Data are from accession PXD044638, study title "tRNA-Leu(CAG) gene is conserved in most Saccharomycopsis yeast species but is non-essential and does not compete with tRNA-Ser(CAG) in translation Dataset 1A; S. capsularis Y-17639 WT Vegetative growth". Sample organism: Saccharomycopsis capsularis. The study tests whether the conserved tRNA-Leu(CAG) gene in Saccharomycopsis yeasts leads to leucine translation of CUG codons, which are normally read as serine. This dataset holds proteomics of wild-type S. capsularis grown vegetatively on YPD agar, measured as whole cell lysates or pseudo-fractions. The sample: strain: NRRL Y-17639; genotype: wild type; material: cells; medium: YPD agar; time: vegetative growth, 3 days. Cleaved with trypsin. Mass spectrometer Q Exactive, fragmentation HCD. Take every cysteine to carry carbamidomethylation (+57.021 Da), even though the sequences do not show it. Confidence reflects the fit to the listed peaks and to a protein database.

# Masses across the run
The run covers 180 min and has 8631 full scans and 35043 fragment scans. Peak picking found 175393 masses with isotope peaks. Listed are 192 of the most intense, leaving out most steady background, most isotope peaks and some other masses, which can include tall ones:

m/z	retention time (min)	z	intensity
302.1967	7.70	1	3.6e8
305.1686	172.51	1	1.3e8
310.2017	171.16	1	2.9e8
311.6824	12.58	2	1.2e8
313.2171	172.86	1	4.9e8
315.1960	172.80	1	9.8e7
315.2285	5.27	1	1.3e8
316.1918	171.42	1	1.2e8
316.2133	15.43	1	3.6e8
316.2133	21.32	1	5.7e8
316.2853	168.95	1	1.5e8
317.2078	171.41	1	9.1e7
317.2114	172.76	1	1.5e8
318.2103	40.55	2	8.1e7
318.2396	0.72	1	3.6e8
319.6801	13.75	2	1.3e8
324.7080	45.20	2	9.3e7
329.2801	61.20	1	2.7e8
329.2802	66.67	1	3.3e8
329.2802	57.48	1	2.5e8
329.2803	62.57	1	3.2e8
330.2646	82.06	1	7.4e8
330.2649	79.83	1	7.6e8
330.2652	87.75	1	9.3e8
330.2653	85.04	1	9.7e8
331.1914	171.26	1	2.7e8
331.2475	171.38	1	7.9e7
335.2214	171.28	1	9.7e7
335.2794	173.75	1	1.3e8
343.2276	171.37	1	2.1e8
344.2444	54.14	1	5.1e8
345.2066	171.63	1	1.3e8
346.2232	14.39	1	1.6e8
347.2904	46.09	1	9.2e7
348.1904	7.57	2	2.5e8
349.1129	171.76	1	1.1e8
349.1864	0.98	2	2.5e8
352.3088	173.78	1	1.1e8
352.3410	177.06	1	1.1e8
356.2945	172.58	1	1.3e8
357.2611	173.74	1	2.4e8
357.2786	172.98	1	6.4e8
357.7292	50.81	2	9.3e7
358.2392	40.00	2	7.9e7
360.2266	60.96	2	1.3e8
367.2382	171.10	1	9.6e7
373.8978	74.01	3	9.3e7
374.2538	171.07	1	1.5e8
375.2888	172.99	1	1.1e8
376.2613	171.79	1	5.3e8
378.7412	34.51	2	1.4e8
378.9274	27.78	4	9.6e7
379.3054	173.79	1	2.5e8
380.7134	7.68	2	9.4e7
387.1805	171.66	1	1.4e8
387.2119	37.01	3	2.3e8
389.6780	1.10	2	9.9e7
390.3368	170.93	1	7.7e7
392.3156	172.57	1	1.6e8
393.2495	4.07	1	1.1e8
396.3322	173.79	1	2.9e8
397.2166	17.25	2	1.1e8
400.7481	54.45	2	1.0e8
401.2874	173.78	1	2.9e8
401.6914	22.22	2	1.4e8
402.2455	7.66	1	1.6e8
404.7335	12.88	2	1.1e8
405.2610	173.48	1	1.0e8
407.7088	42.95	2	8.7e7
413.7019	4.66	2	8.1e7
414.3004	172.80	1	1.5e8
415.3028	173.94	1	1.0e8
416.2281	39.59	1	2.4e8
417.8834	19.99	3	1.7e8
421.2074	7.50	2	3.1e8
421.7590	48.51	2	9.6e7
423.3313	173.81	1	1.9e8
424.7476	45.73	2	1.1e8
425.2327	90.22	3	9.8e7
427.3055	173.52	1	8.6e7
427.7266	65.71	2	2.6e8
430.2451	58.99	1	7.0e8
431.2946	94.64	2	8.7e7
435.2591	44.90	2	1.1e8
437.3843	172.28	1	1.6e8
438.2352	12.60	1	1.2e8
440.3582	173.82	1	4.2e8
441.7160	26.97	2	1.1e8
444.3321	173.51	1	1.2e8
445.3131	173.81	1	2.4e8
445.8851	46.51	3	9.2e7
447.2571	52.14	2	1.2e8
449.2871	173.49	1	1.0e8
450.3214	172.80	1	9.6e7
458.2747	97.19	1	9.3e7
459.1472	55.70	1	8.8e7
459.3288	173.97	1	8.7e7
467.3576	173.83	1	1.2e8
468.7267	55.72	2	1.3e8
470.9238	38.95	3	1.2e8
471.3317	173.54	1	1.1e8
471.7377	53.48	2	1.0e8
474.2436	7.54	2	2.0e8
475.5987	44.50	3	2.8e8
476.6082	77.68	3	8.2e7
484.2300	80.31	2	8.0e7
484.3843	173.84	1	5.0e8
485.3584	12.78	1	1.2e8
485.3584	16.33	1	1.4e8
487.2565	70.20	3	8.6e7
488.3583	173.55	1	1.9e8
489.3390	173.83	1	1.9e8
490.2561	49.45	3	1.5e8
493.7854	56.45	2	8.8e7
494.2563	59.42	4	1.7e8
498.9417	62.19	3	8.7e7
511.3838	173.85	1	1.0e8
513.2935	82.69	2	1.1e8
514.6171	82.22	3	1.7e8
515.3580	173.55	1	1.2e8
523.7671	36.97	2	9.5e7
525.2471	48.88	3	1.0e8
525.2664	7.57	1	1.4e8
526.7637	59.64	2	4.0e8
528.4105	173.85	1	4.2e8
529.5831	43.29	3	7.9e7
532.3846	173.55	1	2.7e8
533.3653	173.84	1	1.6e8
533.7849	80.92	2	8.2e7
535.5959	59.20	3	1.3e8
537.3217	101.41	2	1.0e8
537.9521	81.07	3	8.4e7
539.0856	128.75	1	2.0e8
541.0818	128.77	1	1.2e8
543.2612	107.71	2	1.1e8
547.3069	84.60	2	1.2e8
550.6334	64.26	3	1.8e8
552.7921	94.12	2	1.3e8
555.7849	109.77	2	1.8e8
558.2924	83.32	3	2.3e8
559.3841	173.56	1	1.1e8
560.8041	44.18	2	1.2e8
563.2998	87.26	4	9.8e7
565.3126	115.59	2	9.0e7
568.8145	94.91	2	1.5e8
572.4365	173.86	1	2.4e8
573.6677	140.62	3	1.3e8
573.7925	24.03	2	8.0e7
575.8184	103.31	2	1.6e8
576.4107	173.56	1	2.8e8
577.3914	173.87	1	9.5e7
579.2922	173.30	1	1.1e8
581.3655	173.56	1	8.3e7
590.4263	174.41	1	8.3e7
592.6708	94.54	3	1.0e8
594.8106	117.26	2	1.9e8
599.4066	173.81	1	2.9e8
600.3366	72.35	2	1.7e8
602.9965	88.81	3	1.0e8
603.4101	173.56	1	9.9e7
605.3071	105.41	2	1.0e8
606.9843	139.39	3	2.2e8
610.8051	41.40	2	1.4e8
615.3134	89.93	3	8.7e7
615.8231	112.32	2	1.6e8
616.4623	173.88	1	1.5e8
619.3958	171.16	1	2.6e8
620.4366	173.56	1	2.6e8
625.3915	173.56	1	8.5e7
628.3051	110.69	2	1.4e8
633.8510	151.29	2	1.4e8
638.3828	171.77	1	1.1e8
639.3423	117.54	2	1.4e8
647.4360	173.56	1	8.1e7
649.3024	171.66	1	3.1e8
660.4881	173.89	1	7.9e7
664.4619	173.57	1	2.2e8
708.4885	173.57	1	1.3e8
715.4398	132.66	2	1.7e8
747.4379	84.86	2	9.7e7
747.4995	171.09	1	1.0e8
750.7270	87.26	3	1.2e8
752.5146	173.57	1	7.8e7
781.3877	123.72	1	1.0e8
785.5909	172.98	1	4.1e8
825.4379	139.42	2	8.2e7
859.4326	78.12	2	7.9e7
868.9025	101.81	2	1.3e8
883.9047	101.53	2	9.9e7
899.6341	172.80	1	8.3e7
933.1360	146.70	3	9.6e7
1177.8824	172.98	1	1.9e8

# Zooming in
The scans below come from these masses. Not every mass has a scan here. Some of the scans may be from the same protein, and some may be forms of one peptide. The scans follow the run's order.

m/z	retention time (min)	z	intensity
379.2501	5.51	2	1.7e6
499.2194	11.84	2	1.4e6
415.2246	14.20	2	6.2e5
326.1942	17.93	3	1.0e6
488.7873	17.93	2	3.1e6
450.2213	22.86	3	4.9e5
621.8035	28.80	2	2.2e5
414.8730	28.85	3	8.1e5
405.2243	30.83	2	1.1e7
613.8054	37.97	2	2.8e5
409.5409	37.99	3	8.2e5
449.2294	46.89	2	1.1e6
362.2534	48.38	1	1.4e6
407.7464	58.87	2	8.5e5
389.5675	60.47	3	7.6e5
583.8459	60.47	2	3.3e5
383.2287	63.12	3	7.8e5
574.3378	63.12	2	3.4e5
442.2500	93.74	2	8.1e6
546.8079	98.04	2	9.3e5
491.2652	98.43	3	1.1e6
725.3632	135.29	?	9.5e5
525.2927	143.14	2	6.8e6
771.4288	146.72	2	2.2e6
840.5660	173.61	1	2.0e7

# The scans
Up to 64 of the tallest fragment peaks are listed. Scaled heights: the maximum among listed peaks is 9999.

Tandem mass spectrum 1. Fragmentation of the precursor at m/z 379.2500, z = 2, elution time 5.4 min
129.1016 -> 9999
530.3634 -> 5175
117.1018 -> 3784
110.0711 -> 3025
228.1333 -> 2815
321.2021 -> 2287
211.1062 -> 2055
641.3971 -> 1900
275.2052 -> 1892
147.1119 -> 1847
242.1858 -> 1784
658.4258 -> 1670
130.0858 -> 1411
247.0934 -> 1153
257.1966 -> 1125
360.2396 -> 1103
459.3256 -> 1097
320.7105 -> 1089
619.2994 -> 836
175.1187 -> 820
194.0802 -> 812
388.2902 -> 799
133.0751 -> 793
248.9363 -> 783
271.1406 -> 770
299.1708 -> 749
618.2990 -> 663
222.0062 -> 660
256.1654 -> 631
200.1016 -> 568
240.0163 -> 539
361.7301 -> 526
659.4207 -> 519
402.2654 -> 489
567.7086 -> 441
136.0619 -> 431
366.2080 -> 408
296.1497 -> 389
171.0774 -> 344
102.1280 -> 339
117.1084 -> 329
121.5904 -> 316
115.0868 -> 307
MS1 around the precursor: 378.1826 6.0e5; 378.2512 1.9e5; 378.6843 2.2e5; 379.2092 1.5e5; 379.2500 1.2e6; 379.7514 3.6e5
Matches: {"VQAALKK": "99%"}
Source protein: Nascent polypeptide-associated complex subunit beta (DASC09_022510, A0AAV5QJR4, Saccharomycopsis crataegensis)
Ion assignments: y(1) +K at 147.1119, y(2) +K at 275.2052, y(3) +L at 388.2902, y(4) +A at 459.3256, y(5) +A at 530.3634, y(6) +Q at 658.4258, b(2) +VQ at 228.1333, b(3) +A at 299.1708, y(1)-H2O at 129.1016, y(1)-NH3 at 130.0858, y(2)-H2O at 257.1966, y(6)-NH3 at 641.3971, y(6)-NH3++ at 321.2021, b(2)-NH3 at 211.1062, int. AAL at 256.1654, int. QAA at 271.1406

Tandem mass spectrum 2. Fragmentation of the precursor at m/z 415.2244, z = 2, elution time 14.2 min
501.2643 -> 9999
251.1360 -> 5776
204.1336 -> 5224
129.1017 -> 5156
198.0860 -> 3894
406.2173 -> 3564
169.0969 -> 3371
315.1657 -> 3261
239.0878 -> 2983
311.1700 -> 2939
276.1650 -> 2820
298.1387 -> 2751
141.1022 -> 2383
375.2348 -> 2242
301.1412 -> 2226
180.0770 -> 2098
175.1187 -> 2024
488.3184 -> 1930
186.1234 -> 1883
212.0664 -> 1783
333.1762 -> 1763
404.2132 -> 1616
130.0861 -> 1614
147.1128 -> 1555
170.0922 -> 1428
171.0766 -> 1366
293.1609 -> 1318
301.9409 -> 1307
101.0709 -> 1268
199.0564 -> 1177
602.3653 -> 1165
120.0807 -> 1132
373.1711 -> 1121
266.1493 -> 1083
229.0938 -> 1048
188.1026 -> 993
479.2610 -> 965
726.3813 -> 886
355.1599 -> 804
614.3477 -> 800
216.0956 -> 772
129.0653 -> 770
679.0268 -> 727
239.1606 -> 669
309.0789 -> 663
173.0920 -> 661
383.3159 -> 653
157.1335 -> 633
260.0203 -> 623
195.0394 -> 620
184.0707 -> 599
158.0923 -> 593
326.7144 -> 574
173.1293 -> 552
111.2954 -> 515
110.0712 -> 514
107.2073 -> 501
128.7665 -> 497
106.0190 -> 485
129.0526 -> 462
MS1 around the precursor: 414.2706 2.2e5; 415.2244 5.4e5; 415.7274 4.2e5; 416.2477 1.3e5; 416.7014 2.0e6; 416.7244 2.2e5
Matches: {"QSIPAEGK": "99%"}
Source protein: Phospho-2-dehydro-3-deoxyheptonate aldolase (DASC09_006180, A0AAV5QEW4, Saccharomycopsis crataegensis)
Ion assignments: y(1) +K at 147.1128, y(2) +G at 204.1336, y(3) +E at 333.1762, y(4) +A at 404.2132, y(5) +P at 501.2643, y(5)++ at 251.1360, y(6) +I at 614.3477, b(2) +QS at 216.0956, y(1)-H2O at 129.1017, y(1)-NH3 at 130.0861, y(2)-H2O at 186.1234, y(3)-H2O at 315.1657, b(2)-H2O at 198.0860, b(3)-H2O at 311.1700, b(5)-H2O at 479.2610, a(1) at 101.0709, a(2) at 188.1026, parent-H2O++ at 406.2173, int. PA-CO at 141.1022, int. PA at 169.0969, int. PAE at 298.1387, int. PAEG at 355.1599

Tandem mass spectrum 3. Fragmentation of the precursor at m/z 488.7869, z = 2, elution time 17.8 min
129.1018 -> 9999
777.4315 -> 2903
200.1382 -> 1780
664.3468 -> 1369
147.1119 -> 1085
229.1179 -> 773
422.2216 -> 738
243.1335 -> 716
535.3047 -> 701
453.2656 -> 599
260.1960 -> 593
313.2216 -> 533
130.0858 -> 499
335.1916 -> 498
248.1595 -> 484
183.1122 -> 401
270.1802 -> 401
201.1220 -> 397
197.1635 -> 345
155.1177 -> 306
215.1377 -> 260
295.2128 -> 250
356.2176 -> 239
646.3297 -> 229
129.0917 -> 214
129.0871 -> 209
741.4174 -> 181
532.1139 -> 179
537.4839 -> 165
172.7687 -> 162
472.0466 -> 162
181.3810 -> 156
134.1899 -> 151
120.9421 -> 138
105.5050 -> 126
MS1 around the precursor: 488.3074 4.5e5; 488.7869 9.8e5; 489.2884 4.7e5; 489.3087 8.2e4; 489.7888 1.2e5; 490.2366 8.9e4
Matches: {"AKIELSSTK": "99%"}
Source protein: Hsp70 family ATPase (DASC09_040250, A0AAV5QP65, Saccharomycopsis crataegensis)
Ion assignments: y(1) +K at 147.1119, y(2) +T at 248.1595, y(3) +S at 335.1916, y(4) +S at 422.2216, y(5) +L at 535.3047, y(6) +E at 664.3468, y(7) +I at 777.4315, y(8)++ +K at 453.2656, b(2) +AK at 200.1382, b(3) +I at 313.2216, y(1)-H2O at 129.1018, y(1)-NH3 at 130.0858, b(2)-NH3 at 183.1122, b(3)-H2O at 295.2128, int. LS at 201.1220, int. IE-CO at 215.1377, int. IE at 243.1335, int. IEL at 356.2176

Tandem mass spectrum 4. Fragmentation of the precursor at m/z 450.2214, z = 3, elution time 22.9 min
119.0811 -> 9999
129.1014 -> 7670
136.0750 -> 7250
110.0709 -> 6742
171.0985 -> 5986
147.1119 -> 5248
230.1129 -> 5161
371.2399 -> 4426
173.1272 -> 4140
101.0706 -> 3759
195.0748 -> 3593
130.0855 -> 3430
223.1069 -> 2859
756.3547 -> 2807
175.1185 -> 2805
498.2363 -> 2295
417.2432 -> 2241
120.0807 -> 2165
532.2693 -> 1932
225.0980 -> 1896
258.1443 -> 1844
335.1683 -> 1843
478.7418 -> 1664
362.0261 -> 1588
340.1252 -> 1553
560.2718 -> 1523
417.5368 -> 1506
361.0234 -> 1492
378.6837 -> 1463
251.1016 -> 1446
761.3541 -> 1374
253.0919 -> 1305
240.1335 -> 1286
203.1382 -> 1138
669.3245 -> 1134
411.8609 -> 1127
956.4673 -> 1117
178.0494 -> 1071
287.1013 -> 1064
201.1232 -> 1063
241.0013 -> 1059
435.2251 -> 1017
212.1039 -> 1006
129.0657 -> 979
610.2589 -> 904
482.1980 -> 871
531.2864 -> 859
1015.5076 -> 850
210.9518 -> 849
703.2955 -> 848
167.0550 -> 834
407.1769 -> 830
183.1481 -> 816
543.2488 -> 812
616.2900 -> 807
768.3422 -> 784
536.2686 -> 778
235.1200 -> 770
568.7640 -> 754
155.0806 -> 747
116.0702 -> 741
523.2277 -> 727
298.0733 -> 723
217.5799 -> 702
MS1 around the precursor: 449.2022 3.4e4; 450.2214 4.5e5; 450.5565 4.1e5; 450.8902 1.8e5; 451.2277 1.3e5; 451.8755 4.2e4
Matches: {"TQYSLSHDAAQK": "99%"}
Source protein: Methenyltetrahydrofolate cyclohydrolase (DASC09_014710, A0AAV5QHI4, Saccharomycopsis crataegensis)
Ion assignments: y(1) +K at 147.1119, y(4) +AAQ at 417.2432, y(5) +D at 532.2693, y(6) +H at 669.3245, y(6)++ at 335.1683, y(7) +S at 756.3547, y(7)++ at 378.6837, y(8)++ +L at 435.2251, y(9) +S at 956.4673, y(9)++ at 478.7418, y(10)++ +Y at 560.2718, b(2) +TQ at 230.1129, y(1)-H2O at 129.1014, y(1)-NH3 at 130.0855, y(2)-NH3 at 258.1443, b(2)-H2O at 212.1039, int. SHD at 340.1252, Q immonium at 101.0706, H immonium at 110.0709, Y immonium at 136.0750

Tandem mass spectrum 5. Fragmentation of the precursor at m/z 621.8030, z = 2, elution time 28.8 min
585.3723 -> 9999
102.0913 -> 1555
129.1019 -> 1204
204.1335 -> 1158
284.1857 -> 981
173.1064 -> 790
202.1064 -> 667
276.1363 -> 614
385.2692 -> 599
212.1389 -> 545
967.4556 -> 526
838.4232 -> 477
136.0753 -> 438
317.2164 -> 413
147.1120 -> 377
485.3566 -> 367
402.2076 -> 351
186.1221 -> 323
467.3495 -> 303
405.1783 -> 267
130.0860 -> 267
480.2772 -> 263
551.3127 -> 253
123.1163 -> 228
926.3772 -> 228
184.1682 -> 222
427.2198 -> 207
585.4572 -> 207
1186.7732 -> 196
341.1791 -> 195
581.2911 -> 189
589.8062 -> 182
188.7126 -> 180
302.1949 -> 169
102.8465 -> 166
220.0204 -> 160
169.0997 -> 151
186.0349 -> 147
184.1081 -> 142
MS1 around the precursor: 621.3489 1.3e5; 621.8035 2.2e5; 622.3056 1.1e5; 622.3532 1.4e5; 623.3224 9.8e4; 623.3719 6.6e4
Matches: {"M[Oxidation]KETADAYLGK": "99%"}
Source protein: Hsp70 family ATPase (DASC09_040250, A0AAV5QP65, Saccharomycopsis crataegensis)
Ion assignments: y(1) +K at 147.1120, y(2) +G at 204.1335, y(3) +L at 317.2164, y(4) +Y at 480.2772, y(5) +A at 551.3127, y(8) +TAD at 838.4232, y(9) +E at 967.4556, b(2) +M[Oxidation]K at 276.1363, b(3) +E at 405.1783, b(8) at 926.3772, y(1)-H2O at 129.1019, y(1)-NH3 at 130.0860, y(2)-H2O at 186.1221, b(2)-CH4SO at 212.1389, b(3)-CH4SO at 341.1791, parent-CH4SO++ at 589.8062, Y immonium at 136.0753

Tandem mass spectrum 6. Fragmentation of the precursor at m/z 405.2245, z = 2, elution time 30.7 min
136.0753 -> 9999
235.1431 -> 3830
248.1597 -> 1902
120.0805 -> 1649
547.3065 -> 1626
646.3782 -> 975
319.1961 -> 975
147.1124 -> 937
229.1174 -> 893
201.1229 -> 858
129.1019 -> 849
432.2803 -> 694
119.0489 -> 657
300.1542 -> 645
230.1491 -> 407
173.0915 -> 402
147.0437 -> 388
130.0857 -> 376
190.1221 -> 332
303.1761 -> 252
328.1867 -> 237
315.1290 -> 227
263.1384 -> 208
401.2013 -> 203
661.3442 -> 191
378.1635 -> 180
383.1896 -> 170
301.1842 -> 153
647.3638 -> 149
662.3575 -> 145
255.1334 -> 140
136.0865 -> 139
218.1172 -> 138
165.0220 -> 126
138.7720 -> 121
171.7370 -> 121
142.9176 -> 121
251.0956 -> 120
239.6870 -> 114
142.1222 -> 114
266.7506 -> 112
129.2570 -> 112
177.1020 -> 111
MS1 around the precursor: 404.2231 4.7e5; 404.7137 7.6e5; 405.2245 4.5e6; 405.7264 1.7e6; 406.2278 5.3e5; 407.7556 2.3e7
Matches: {"YVDLATK": "99%"}
Source protein: Ribosomal 40S subunit protein S5 (DASC09_014250, A0AAV5QI87, Saccharomycopsis crataegensis)
Ion assignments: y(1) +K at 147.1124, y(2) +T at 248.1597, y(3) +A at 319.1961, y(4) +L at 432.2803, y(5) +D at 547.3065, y(6) +V at 646.3782, b(2) +YV at 263.1384, b(3) +D at 378.1635, y(1)-H2O at 129.1019, y(1)-NH3 at 130.0857, y(2)-H2O at 230.1491, y(3)-H2O at 301.1842, a(2) at 235.1431, int. AT at 173.0915, int. DL-CO at 201.1229, int. DL at 229.1174, int. DLA at 300.1542, int. VDL at 328.1867, int. DLAT at 401.2013, Y immonium at 136.0753

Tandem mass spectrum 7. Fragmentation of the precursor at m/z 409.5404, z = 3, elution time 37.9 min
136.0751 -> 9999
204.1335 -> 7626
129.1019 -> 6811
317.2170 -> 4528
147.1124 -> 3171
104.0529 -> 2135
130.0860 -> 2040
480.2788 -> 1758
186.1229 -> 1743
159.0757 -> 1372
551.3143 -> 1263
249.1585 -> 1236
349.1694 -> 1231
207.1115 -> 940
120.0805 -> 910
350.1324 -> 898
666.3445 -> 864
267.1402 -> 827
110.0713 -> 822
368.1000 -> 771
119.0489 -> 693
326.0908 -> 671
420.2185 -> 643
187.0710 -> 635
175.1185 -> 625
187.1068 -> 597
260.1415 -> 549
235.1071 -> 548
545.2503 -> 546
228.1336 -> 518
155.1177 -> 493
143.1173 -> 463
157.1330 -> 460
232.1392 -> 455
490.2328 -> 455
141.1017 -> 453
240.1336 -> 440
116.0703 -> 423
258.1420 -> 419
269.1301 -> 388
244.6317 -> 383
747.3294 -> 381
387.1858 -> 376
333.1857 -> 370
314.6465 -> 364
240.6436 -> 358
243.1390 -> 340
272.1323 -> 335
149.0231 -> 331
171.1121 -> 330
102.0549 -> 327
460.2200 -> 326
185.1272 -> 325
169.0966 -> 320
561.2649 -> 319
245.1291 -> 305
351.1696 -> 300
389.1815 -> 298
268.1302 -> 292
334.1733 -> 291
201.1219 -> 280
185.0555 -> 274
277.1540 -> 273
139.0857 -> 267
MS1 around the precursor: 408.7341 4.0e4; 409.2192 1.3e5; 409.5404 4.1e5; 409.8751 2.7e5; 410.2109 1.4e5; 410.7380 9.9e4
Against scan 5, this peptide measures about 15.99 Da lighter. Recurring here: that scan's y(1), y(2), y(3), y(4) and y(5). Moved by the same mass: that scan's b(2) to 260.1415, b(3) to 389.1815.
Matches: {"MKETADAYLGK": "99%"}
Source protein: Hsp70 family ATPase (DASC09_040250, A0AAV5QP65, Saccharomycopsis crataegensis)
Ion assignments: y(1) +K at 147.1124, y(2) +G at 204.1335, y(3) +L at 317.2170, y(4) +Y at 480.2788, y(4)++ at 240.6436, y(5) +A at 551.3143, y(6) +D at 666.3445, b(2) +MK at 260.1415, b(3) +E at 389.1815, b(4) +T at 490.2328, b(5) +A at 561.2649, b(7) +DA at 747.3294, y(1)-H2O at 129.1019, y(1)-NH3 at 130.0860, y(2)-H2O at 186.1229, y(2)-NH3 at 187.1068, b(5)-H2O++ at 272.1323, int. LG-CO at 143.1173, int. AD-CO at 159.0757, int. LG at 171.1121, int. AD at 187.0710, int. AY-CO at 207.1115, int. AY at 235.1071, int. KE-H2O at 240.1336, int. YL-CO at 249.1585, int. KE at 258.1420, int. YL at 277.1540, int. YLG at 334.1733, int. DAY at 350.1324, E immonium at 102.0549, M immonium at 104.0529, Y immonium at 136.0751

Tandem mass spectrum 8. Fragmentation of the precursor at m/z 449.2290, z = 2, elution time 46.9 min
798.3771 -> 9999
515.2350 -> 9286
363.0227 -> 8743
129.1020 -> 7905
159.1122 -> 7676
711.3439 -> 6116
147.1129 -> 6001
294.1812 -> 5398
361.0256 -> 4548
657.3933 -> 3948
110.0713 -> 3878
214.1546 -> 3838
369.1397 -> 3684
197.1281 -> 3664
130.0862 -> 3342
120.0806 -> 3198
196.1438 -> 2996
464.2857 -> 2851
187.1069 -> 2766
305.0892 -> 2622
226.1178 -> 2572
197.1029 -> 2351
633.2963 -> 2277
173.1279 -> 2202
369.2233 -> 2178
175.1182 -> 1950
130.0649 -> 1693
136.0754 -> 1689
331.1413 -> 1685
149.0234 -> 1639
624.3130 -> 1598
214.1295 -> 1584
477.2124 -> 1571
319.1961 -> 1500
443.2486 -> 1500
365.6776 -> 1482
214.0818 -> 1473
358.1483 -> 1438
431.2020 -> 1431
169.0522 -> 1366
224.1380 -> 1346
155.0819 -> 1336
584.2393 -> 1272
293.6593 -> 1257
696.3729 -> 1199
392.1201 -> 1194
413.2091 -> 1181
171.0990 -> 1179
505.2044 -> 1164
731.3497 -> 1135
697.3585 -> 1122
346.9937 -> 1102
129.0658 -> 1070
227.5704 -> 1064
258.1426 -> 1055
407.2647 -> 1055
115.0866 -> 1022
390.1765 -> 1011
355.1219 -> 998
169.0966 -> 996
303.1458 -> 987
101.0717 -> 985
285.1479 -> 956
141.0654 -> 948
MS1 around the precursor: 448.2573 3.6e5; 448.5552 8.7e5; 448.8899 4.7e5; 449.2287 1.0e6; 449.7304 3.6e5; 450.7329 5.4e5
Matches: {"VSSCGLFK": "99%"}
Source protein: Protein phosphatase 2A structural subunit (DASC09_000240, A0AAV5QED0, Saccharomycopsis crataegensis)
Ion assignments: y(1) +K at 147.1129, y(2) +F at 294.1812, y(3) +L at 407.2647, y(4) +G at 464.2857, y(5) +C at 624.3130, y(6) +S at 711.3439, y(7) +S at 798.3771, b(2) +VS at 187.1069, y(1)-H2O at 129.1020, y(1)-NH3 at 130.0862, y(4)-NH3++ at 224.1380, b(2)-H2O at 169.0966, a(2) at 159.1122, int. SCG at 305.0892, int. CGL at 331.1413, int. SSCG at 392.1201, F immonium at 120.0806

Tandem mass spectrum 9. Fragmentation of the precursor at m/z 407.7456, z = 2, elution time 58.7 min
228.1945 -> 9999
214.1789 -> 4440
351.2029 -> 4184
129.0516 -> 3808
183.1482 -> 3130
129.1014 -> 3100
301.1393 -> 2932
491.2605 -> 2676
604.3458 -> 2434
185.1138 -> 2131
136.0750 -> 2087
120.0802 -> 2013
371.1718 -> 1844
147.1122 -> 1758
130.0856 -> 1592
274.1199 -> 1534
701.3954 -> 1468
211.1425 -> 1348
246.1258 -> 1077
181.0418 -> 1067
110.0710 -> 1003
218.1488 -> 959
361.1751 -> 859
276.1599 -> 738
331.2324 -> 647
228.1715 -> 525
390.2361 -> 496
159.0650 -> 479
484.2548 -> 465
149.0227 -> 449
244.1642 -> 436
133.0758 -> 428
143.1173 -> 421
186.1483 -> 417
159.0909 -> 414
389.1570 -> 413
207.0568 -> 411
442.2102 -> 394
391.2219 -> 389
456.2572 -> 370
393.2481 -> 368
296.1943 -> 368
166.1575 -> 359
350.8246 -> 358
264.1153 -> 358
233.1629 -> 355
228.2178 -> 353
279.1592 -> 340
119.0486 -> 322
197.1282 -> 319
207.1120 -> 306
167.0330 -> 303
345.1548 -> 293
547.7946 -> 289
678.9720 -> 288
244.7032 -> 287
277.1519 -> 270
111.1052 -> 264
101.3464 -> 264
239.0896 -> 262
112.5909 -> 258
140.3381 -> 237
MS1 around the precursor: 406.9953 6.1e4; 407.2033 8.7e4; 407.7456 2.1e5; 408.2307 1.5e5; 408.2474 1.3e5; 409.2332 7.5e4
Matches: {"LPICIAK": "99%"}
Source protein: Methenyltetrahydrofolate cyclohydrolase (DASC09_014710, A0AAV5QHI4, Saccharomycopsis crataegensis)
Ion assignments: y(1) +K at 147.1122, y(2) +A at 218.1488, y(3) +I at 331.2324, y(4) +C at 491.2605, y(5) +I at 604.3458, y(6) +P at 701.3954, y(6)++ at 351.2029, b(2) +LP at 211.1425, b(4) +IC at 484.2548, y(1)-H2O at 129.1014, y(1)-NH3 at 130.0856, a(2) at 183.1482, int. CIA at 345.1548, int. PIC at 371.1718

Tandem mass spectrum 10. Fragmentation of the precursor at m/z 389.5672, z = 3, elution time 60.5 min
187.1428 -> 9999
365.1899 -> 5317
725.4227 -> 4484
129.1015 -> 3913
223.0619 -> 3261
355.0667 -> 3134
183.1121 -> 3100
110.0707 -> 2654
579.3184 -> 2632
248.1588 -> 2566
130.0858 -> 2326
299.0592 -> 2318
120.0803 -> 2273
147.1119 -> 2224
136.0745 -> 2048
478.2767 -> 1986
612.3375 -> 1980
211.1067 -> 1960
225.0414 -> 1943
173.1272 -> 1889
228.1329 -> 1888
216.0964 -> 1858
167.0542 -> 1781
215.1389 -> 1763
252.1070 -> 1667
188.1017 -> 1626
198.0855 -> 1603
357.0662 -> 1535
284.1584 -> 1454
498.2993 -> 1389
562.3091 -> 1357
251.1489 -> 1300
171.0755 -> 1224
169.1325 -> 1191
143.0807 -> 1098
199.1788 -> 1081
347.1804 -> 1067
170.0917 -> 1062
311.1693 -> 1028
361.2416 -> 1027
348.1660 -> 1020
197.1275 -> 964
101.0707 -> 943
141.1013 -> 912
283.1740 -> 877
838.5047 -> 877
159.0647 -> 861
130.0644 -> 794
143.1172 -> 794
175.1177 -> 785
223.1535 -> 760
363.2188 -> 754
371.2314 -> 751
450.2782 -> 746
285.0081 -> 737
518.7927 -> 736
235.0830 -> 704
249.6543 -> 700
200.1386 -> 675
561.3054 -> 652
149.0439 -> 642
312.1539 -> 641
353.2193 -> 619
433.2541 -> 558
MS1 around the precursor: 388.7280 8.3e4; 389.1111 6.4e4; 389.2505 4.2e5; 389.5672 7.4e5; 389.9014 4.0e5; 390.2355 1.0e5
Matches: {"LNTILNHITK": "99%"}
Source protein: Protein transporter (DASC09_045680, A0AAV5QSX2, Saccharomycopsis crataegensis)
Ion assignments: y(1) +K at 147.1119, y(2) +T at 248.1588, y(3) +I at 361.2416, y(4) +H at 498.2993, y(4)++ at 249.6543, y(5) +N at 612.3375, y(6) +L at 725.4227, y(6)++ at 363.2188, y(7) +I at 838.5047, b(2) +LN at 228.1329, y(1)-H2O at 129.1015, y(1)-NH3 at 130.0858, y(9)-NH3++ at 518.7927, b(2)-NH3 at 211.1067, b(3)-H2O at 311.1693, b(3)-NH3 at 312.1539, a(2) at 200.1386, int. LNH at 365.1899, int. ILNH at 478.2767, H immonium at 110.0707

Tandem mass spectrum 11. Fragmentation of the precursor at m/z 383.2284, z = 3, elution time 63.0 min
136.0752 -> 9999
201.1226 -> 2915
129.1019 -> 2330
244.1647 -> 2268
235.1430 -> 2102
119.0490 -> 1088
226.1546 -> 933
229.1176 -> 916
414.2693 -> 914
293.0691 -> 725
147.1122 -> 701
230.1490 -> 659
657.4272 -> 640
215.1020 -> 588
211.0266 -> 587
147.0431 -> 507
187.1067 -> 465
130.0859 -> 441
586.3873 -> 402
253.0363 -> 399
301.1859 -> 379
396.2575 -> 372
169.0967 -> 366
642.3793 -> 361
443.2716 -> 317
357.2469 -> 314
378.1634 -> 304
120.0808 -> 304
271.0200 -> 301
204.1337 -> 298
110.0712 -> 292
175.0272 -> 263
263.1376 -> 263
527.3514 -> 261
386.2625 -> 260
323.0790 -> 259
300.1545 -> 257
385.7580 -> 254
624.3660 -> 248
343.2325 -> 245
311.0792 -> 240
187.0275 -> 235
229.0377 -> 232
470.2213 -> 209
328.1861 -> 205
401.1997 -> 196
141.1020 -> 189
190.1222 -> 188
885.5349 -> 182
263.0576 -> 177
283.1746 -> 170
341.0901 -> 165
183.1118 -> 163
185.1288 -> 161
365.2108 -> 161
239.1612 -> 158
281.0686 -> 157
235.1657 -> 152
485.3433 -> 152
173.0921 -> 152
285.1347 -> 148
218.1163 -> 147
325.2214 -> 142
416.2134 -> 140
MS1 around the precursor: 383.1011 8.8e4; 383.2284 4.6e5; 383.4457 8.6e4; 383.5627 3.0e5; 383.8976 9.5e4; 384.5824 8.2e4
Compared with scan 6, the neutral mass is about 338.23 Da heavier. Recurring here: that scan's b(2), b(3) and y(1). Moved by the same mass: that scan's y(2) to 586.3873 (y(5) here), y(3) to 657.4272 (y(6) here), y(5) to 885.5349 (y(8) here).
Matches: {"YVDLATKIPK": "99%"}
Source protein: Ribosomal 40S subunit protein S5 (DASC09_014250, A0AAV5QI87, Saccharomycopsis crataegensis)
Ion assignments: y(1) +K at 147.1122, y(2) +P at 244.1647, y(3) +I at 357.2469, y(4) +K at 485.3433, y(5) +T at 586.3873, y(6) +A at 657.4272, y(7)++ +L at 385.7580, y(8) +D at 885.5349, y(8)++ at 443.2716, b(2) +YV at 263.1376, b(3) +D at 378.1634, y(1)-H2O at 129.1019, y(1)-NH3 at 130.0859, y(2)-H2O at 226.1546, a(2) at 235.1430, int. AT at 173.0921, int. LA at 185.1288, int. VD-CO at 187.1067, int. DL-CO at 201.1226, int. VD at 215.1020, int. DL at 229.1176, int. TK at 230.1490, int. ATK-H2O at 283.1746, int. DLA at 300.1545, int. ATK at 301.1859, int. TKI-H2O at 325.2214, int. VDL at 328.1861, int. TKI at 343.2325, int. DLAT at 401.1997, int. LATK at 414.2693, Y immonium at 136.0752

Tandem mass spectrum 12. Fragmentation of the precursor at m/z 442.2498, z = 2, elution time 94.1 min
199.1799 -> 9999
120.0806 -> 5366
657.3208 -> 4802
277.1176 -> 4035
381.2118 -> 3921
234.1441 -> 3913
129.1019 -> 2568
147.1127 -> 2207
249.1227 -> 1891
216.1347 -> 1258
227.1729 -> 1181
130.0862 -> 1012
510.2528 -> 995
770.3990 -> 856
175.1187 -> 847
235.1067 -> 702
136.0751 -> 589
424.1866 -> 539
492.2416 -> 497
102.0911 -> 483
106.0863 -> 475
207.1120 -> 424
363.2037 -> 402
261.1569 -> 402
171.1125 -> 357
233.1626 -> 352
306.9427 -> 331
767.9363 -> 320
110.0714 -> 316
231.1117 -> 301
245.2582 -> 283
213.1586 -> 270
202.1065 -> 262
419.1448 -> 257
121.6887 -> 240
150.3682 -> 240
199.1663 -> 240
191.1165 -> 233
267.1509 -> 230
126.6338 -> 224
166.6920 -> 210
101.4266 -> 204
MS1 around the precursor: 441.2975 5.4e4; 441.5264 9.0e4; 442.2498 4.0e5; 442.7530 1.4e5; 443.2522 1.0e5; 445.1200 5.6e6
Matches: {"LLFEFSK": "99%"}
Source protein: Histone chaperone (DASC09_061340, A0AAV5QXG1, Saccharomycopsis crataegensis)
Ion assignments: y(1) +K at 147.1127, y(2) +S at 234.1441, y(3) +F at 381.2118, y(4) +E at 510.2528, y(5) +F at 657.3208, y(6) +L at 770.3990, b(2) +LL at 227.1729, y(1)-H2O at 129.1019, y(1)-NH3 at 130.0862, y(2)-H2O at 216.1347, y(3)-H2O at 363.2037, y(4)-H2O at 492.2416, a(2) at 199.1799, int. FS-CO at 207.1120, int. LF-CO at 233.1626, int. FS at 235.1067, int. FE-CO at 249.1227, int. LF at 261.1569, int. FE at 277.1176, int. FEF at 424.1866, F immonium at 120.0806

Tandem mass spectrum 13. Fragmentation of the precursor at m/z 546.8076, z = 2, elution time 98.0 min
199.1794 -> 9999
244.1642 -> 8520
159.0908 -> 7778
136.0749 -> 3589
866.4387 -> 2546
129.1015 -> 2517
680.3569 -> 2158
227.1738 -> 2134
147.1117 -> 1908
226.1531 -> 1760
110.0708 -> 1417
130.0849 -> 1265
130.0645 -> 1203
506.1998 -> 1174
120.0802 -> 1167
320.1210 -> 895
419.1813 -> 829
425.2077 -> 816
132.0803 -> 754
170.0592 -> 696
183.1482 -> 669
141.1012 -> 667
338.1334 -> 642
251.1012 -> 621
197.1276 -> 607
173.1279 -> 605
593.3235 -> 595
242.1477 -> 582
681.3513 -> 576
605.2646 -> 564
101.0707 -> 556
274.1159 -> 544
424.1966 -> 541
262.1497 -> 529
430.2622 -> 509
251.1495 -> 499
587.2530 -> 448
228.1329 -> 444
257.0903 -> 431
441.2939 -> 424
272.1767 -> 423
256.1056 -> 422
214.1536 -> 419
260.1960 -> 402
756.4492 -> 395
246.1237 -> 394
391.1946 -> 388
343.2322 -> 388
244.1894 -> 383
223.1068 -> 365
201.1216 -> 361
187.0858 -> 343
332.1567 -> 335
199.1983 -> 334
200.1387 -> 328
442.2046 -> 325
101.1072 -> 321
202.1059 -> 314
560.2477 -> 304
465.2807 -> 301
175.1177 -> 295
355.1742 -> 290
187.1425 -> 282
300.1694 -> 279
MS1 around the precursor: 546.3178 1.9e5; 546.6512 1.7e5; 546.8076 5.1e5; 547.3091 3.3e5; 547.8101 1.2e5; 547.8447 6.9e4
Matches: {"LLWSYSVPK": "99%"}
Source protein: Rho family guanine nucleotide exchange factor (DASC09_039050, A0AAV5QNT5, Saccharomycopsis crataegensis)
Ion assignments: y(1) +K at 147.1117, y(2) +P at 244.1642, y(3) +V at 343.2322, y(4) +S at 430.2622, y(5) +Y at 593.3235, y(6) +S at 680.3569, y(7) +W at 866.4387, b(2) +LL at 227.1738, y(1)-H2O at 129.1015, y(1)-NH3 at 130.0849, y(2)-H2O at 226.1531, y(7)-NH3++ at 425.2077, a(2) at 199.1794, int. VP at 197.1276, int. SY-CO at 223.1068, int. WS-CO at 246.1237, int. SY at 251.1012, int. WS-H2O at 256.1056, int. WS at 274.1159, int. LW at 300.1694, int. SYS-H2O at 320.1210, int. SYS at 338.1334, K immonium at 101.1072, Y immonium at 136.0749, W immonium at 159.0908

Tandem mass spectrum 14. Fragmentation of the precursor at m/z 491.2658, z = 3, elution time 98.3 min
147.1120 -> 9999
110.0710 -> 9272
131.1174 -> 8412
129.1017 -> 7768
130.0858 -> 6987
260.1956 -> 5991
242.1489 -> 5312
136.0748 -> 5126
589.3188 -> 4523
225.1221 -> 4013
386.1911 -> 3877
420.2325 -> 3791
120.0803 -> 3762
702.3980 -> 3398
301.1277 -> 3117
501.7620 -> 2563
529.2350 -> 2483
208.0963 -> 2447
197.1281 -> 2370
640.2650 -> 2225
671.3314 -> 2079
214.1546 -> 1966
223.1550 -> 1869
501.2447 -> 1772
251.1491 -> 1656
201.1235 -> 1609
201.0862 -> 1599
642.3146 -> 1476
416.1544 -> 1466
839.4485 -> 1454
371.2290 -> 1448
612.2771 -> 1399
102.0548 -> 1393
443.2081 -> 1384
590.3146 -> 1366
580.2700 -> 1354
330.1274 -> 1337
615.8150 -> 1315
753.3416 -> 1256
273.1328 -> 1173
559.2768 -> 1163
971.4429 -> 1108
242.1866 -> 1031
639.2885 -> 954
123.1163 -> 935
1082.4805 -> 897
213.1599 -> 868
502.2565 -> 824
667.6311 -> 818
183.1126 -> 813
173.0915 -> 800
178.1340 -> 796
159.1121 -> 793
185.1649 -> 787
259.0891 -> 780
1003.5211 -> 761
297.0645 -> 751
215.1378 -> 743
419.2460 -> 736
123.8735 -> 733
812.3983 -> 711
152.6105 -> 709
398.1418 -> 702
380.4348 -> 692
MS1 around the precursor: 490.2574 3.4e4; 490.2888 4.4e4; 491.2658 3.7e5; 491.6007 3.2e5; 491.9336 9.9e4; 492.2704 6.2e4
Matches: {"LQLDYHIAEEIK": "99%"}
Source protein: Histone chaperone (DASC09_061340, A0AAV5QXG1, Saccharomycopsis crataegensis)
Ion assignments: y(1) +K at 147.1120, y(2) +I at 260.1956, y(5) +AEE at 589.3188, y(6) +I at 702.3980, y(7) +H at 839.4485, y(7)++ at 420.2325, y(8)++ +Y at 501.7620, y(9)++ +D at 559.2768, y(10)++ +L at 615.8150, b(2) +LQ at 242.1489, y(1)-H2O at 129.1017, y(1)-NH3 at 130.0858, y(2)-H2O at 242.1866, y(3)-H2O at 371.2290, y(11)-NH3++ at 671.3314, b(2)-NH3 at 225.1221, a(2) at 214.1546, int. AE-CO at 173.0915, int. AE at 201.0862, int. HI-CO at 223.1550, int. HI at 251.1491, int. EE at 259.0891, int. YH-CO at 273.1328, int. YH at 301.1277, int. AEE at 330.1274, int. DYH at 416.1544, int. IAEE at 443.2081, int. LDYH at 529.2350, E immonium at 102.0548, H immonium at 110.0710, Y immonium at 136.0748

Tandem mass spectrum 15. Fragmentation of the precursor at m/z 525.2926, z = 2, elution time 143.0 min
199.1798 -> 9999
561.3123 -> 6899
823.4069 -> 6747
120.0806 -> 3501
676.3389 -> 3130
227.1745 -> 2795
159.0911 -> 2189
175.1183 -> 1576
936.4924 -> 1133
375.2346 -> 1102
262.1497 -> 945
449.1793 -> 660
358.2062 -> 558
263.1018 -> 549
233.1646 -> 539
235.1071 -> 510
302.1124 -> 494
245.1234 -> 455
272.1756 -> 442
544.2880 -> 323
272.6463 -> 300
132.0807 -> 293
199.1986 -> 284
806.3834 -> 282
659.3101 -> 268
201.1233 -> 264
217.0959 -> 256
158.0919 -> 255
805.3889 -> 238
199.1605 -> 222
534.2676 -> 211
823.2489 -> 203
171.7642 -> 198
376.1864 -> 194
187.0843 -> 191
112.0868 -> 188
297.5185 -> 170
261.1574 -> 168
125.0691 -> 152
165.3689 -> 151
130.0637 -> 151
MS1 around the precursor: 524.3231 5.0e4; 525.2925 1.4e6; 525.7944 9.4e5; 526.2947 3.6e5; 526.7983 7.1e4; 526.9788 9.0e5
Matches: {"ILYNGNLSR": "85%", "another sequence or form": "15%"}
Source protein: Rho family guanine nucleotide exchange factor (DASC09_039050, A0AAV5QNT5, Saccharomycopsis crataegensis)
Ion assignments: y(1) +R at 175.1183, y(2) +S at 262.1497, y(3) +L at 375.2346, y(7) at 823.4069, y(8) +L at 936.4924, b(2) +IL at 227.1745, b(5) +YNG at 561.3123, y(1)-NH3 at 158.0919, y(2)-NH3 at 245.1234, y(3)-NH3 at 358.2062, y(7)-H2O at 805.3889, y(7)-NH3 at 806.3834, a(2) at 199.1798, int. LS at 201.1233, int. YNGN at 449.1793, R-NH3 immonium at 112.0868

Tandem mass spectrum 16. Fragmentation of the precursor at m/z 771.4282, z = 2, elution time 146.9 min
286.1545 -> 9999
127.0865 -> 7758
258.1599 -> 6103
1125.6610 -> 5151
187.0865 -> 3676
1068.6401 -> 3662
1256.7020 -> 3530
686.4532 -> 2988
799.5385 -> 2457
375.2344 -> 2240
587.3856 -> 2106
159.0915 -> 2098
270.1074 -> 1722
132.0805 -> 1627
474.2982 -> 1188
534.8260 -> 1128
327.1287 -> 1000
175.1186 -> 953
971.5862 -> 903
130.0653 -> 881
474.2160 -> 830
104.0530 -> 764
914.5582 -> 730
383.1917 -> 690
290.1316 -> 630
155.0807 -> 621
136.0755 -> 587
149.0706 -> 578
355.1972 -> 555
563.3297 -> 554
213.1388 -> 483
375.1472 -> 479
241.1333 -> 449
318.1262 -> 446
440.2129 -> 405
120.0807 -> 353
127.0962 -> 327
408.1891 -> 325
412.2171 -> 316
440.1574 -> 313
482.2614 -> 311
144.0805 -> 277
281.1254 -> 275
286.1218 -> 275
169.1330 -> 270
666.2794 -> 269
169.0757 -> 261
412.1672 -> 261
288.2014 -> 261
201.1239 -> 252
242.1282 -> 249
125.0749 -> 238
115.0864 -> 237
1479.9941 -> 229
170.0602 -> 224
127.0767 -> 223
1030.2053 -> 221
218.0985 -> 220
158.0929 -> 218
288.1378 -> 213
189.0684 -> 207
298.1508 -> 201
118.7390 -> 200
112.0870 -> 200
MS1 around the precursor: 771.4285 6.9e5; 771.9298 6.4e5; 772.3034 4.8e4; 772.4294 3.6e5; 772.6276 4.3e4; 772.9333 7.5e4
Matches: {"VWMGPGDIVLVSLR": "99%"}
Source protein: S1-like domain-containing protein (DASC09_044650, A0AAV5QRG9, Saccharomycopsis crataegensis)
Ion assignments: y(1) +R at 175.1186, y(2) +L at 288.2014, y(3) +S at 375.2344, y(4) +V at 474.2982, y(5) +L at 587.3856, y(6) +V at 686.4532, y(7) +I at 799.5385, y(8) +D at 914.5582, y(9) +G at 971.5862, y(10) +P at 1068.6401, y(10)++ at 534.8260, y(11) +G at 1125.6610, y(11)++ at 563.3297, y(12) +M at 1256.7020, b(2) +VW at 286.1545, b(4) +MG at 474.2160, y(1)-NH3 at 158.0929, a(2) at 258.1599, int. GP-CO at 127.0865, int. GP at 155.0807, int. MG at 189.0684, int. SL at 201.1239, int. PGD at 270.1074, int. MGP at 286.1218, int. WM-CO at 290.1316, int. WM at 318.1262, int. GPGD at 327.1287, int. WMG at 375.1472, int. PGDI at 383.1917, int. PGDIV at 482.2614, M immonium at 104.0530, R-NH3 immonium at 112.0870, W immonium at 159.0915

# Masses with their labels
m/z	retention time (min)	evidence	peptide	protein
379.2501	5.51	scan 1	VQAALKK	Nascent polypeptide-associated complex subunit beta (A0AAV5QJR4)
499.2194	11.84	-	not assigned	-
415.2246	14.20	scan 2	QSIPAEGK	Phospho-2-dehydro-3-deoxyheptonate aldolase (A0AAV5QEW4)
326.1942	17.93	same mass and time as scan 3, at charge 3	AKIELSSTK	Hsp70 family ATPase (A0AAV5QP65)
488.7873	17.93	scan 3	AKIELSSTK	Hsp70 family ATPase (A0AAV5QP65)
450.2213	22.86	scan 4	TQYSLSHDAAQK	Methenyltetrahydrofolate cyclohydrolase (A0AAV5QHI4)
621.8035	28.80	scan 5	M[Oxidation]KETADAYLGK	Hsp70 family ATPase (A0AAV5QP65)
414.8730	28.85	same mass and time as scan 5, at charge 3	M[Oxidation]KETADAYLGK	Hsp70 family ATPase (A0AAV5QP65)
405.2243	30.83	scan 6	YVDLATK	Ribosomal 40S subunit protein S5 (A0AAV5QI87)
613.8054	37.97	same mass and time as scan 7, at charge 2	MKETADAYLGK	Hsp70 family ATPase (A0AAV5QP65)
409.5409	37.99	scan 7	MKETADAYLGK	Hsp70 family ATPase (A0AAV5QP65)
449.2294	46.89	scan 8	VSSCGLFK	Protein phosphatase 2A structural subunit (A0AAV5QED0)
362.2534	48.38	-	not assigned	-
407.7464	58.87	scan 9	LPICIAK	Methenyltetrahydrofolate cyclohydrolase (A0AAV5QHI4)
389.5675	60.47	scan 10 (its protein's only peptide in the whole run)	LNTILNHITK	Protein transporter (A0AAV5QSX2) (rests on one peptide)
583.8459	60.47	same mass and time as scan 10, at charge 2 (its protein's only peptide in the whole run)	LNTILNHITK	Protein transporter (A0AAV5QSX2) (rests on one peptide)
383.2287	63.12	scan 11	YVDLATKIPK	Ribosomal 40S subunit protein S5 (A0AAV5QI87)
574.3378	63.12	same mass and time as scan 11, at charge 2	YVDLATKIPK	Ribosomal 40S subunit protein S5 (A0AAV5QI87)
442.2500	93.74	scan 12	LLFEFSK	Histone chaperone (A0AAV5QXG1)
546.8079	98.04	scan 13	LLWSYSVPK	Rho family guanine nucleotide exchange factor (A0AAV5QNT5)
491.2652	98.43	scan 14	LQLDYHIAEEIK	Histone chaperone (A0AAV5QXG1)
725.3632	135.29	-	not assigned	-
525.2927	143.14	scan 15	ILYNGNLSR	Rho family guanine nucleotide exchange factor (A0AAV5QNT5)
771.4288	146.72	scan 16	VWMGPGDIVLVSLR	S1-like domain-containing protein (A0AAV5QRG9)
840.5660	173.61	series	likely an ethoxylated polymer, one of a series with steps of C2H4O	-

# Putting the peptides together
- Scans 3, 5 and 7: 2 peptides of Hsp70 family ATPase (DASC09_040250, A0AAV5QP65, Saccharomycopsis crataegensis). These scans cover residues 148-158 and 289-297 of its 644 residues.
- Scans 4 and 9: 2 peptides of Methenyltetrahydrofolate cyclohydrolase (DASC09_014710, A0AAV5QHI4, Saccharomycopsis crataegensis). These scans cover residues 865-883 of its 939 residues.
- Scans 6 and 11: 2 peptides of Ribosomal 40S subunit protein S5 (DASC09_014250, A0AAV5QI87, Saccharomycopsis crataegensis). These scans cover residues 29-38 of its 232 residues.
- Scans 12 and 14: 2 peptides of Histone chaperone (DASC09_061340, A0AAV5QXG1, Saccharomycopsis crataegensis). These scans cover residues 241-247 and 355-366 of its 434 residues.
- Scans 13 and 15: 2 peptides of Rho family guanine nucleotide exchange factor (DASC09_039050, A0AAV5QNT5, Saccharomycopsis crataegensis). These scans cover residues 543-551 and 786-794 of its 1320 residues.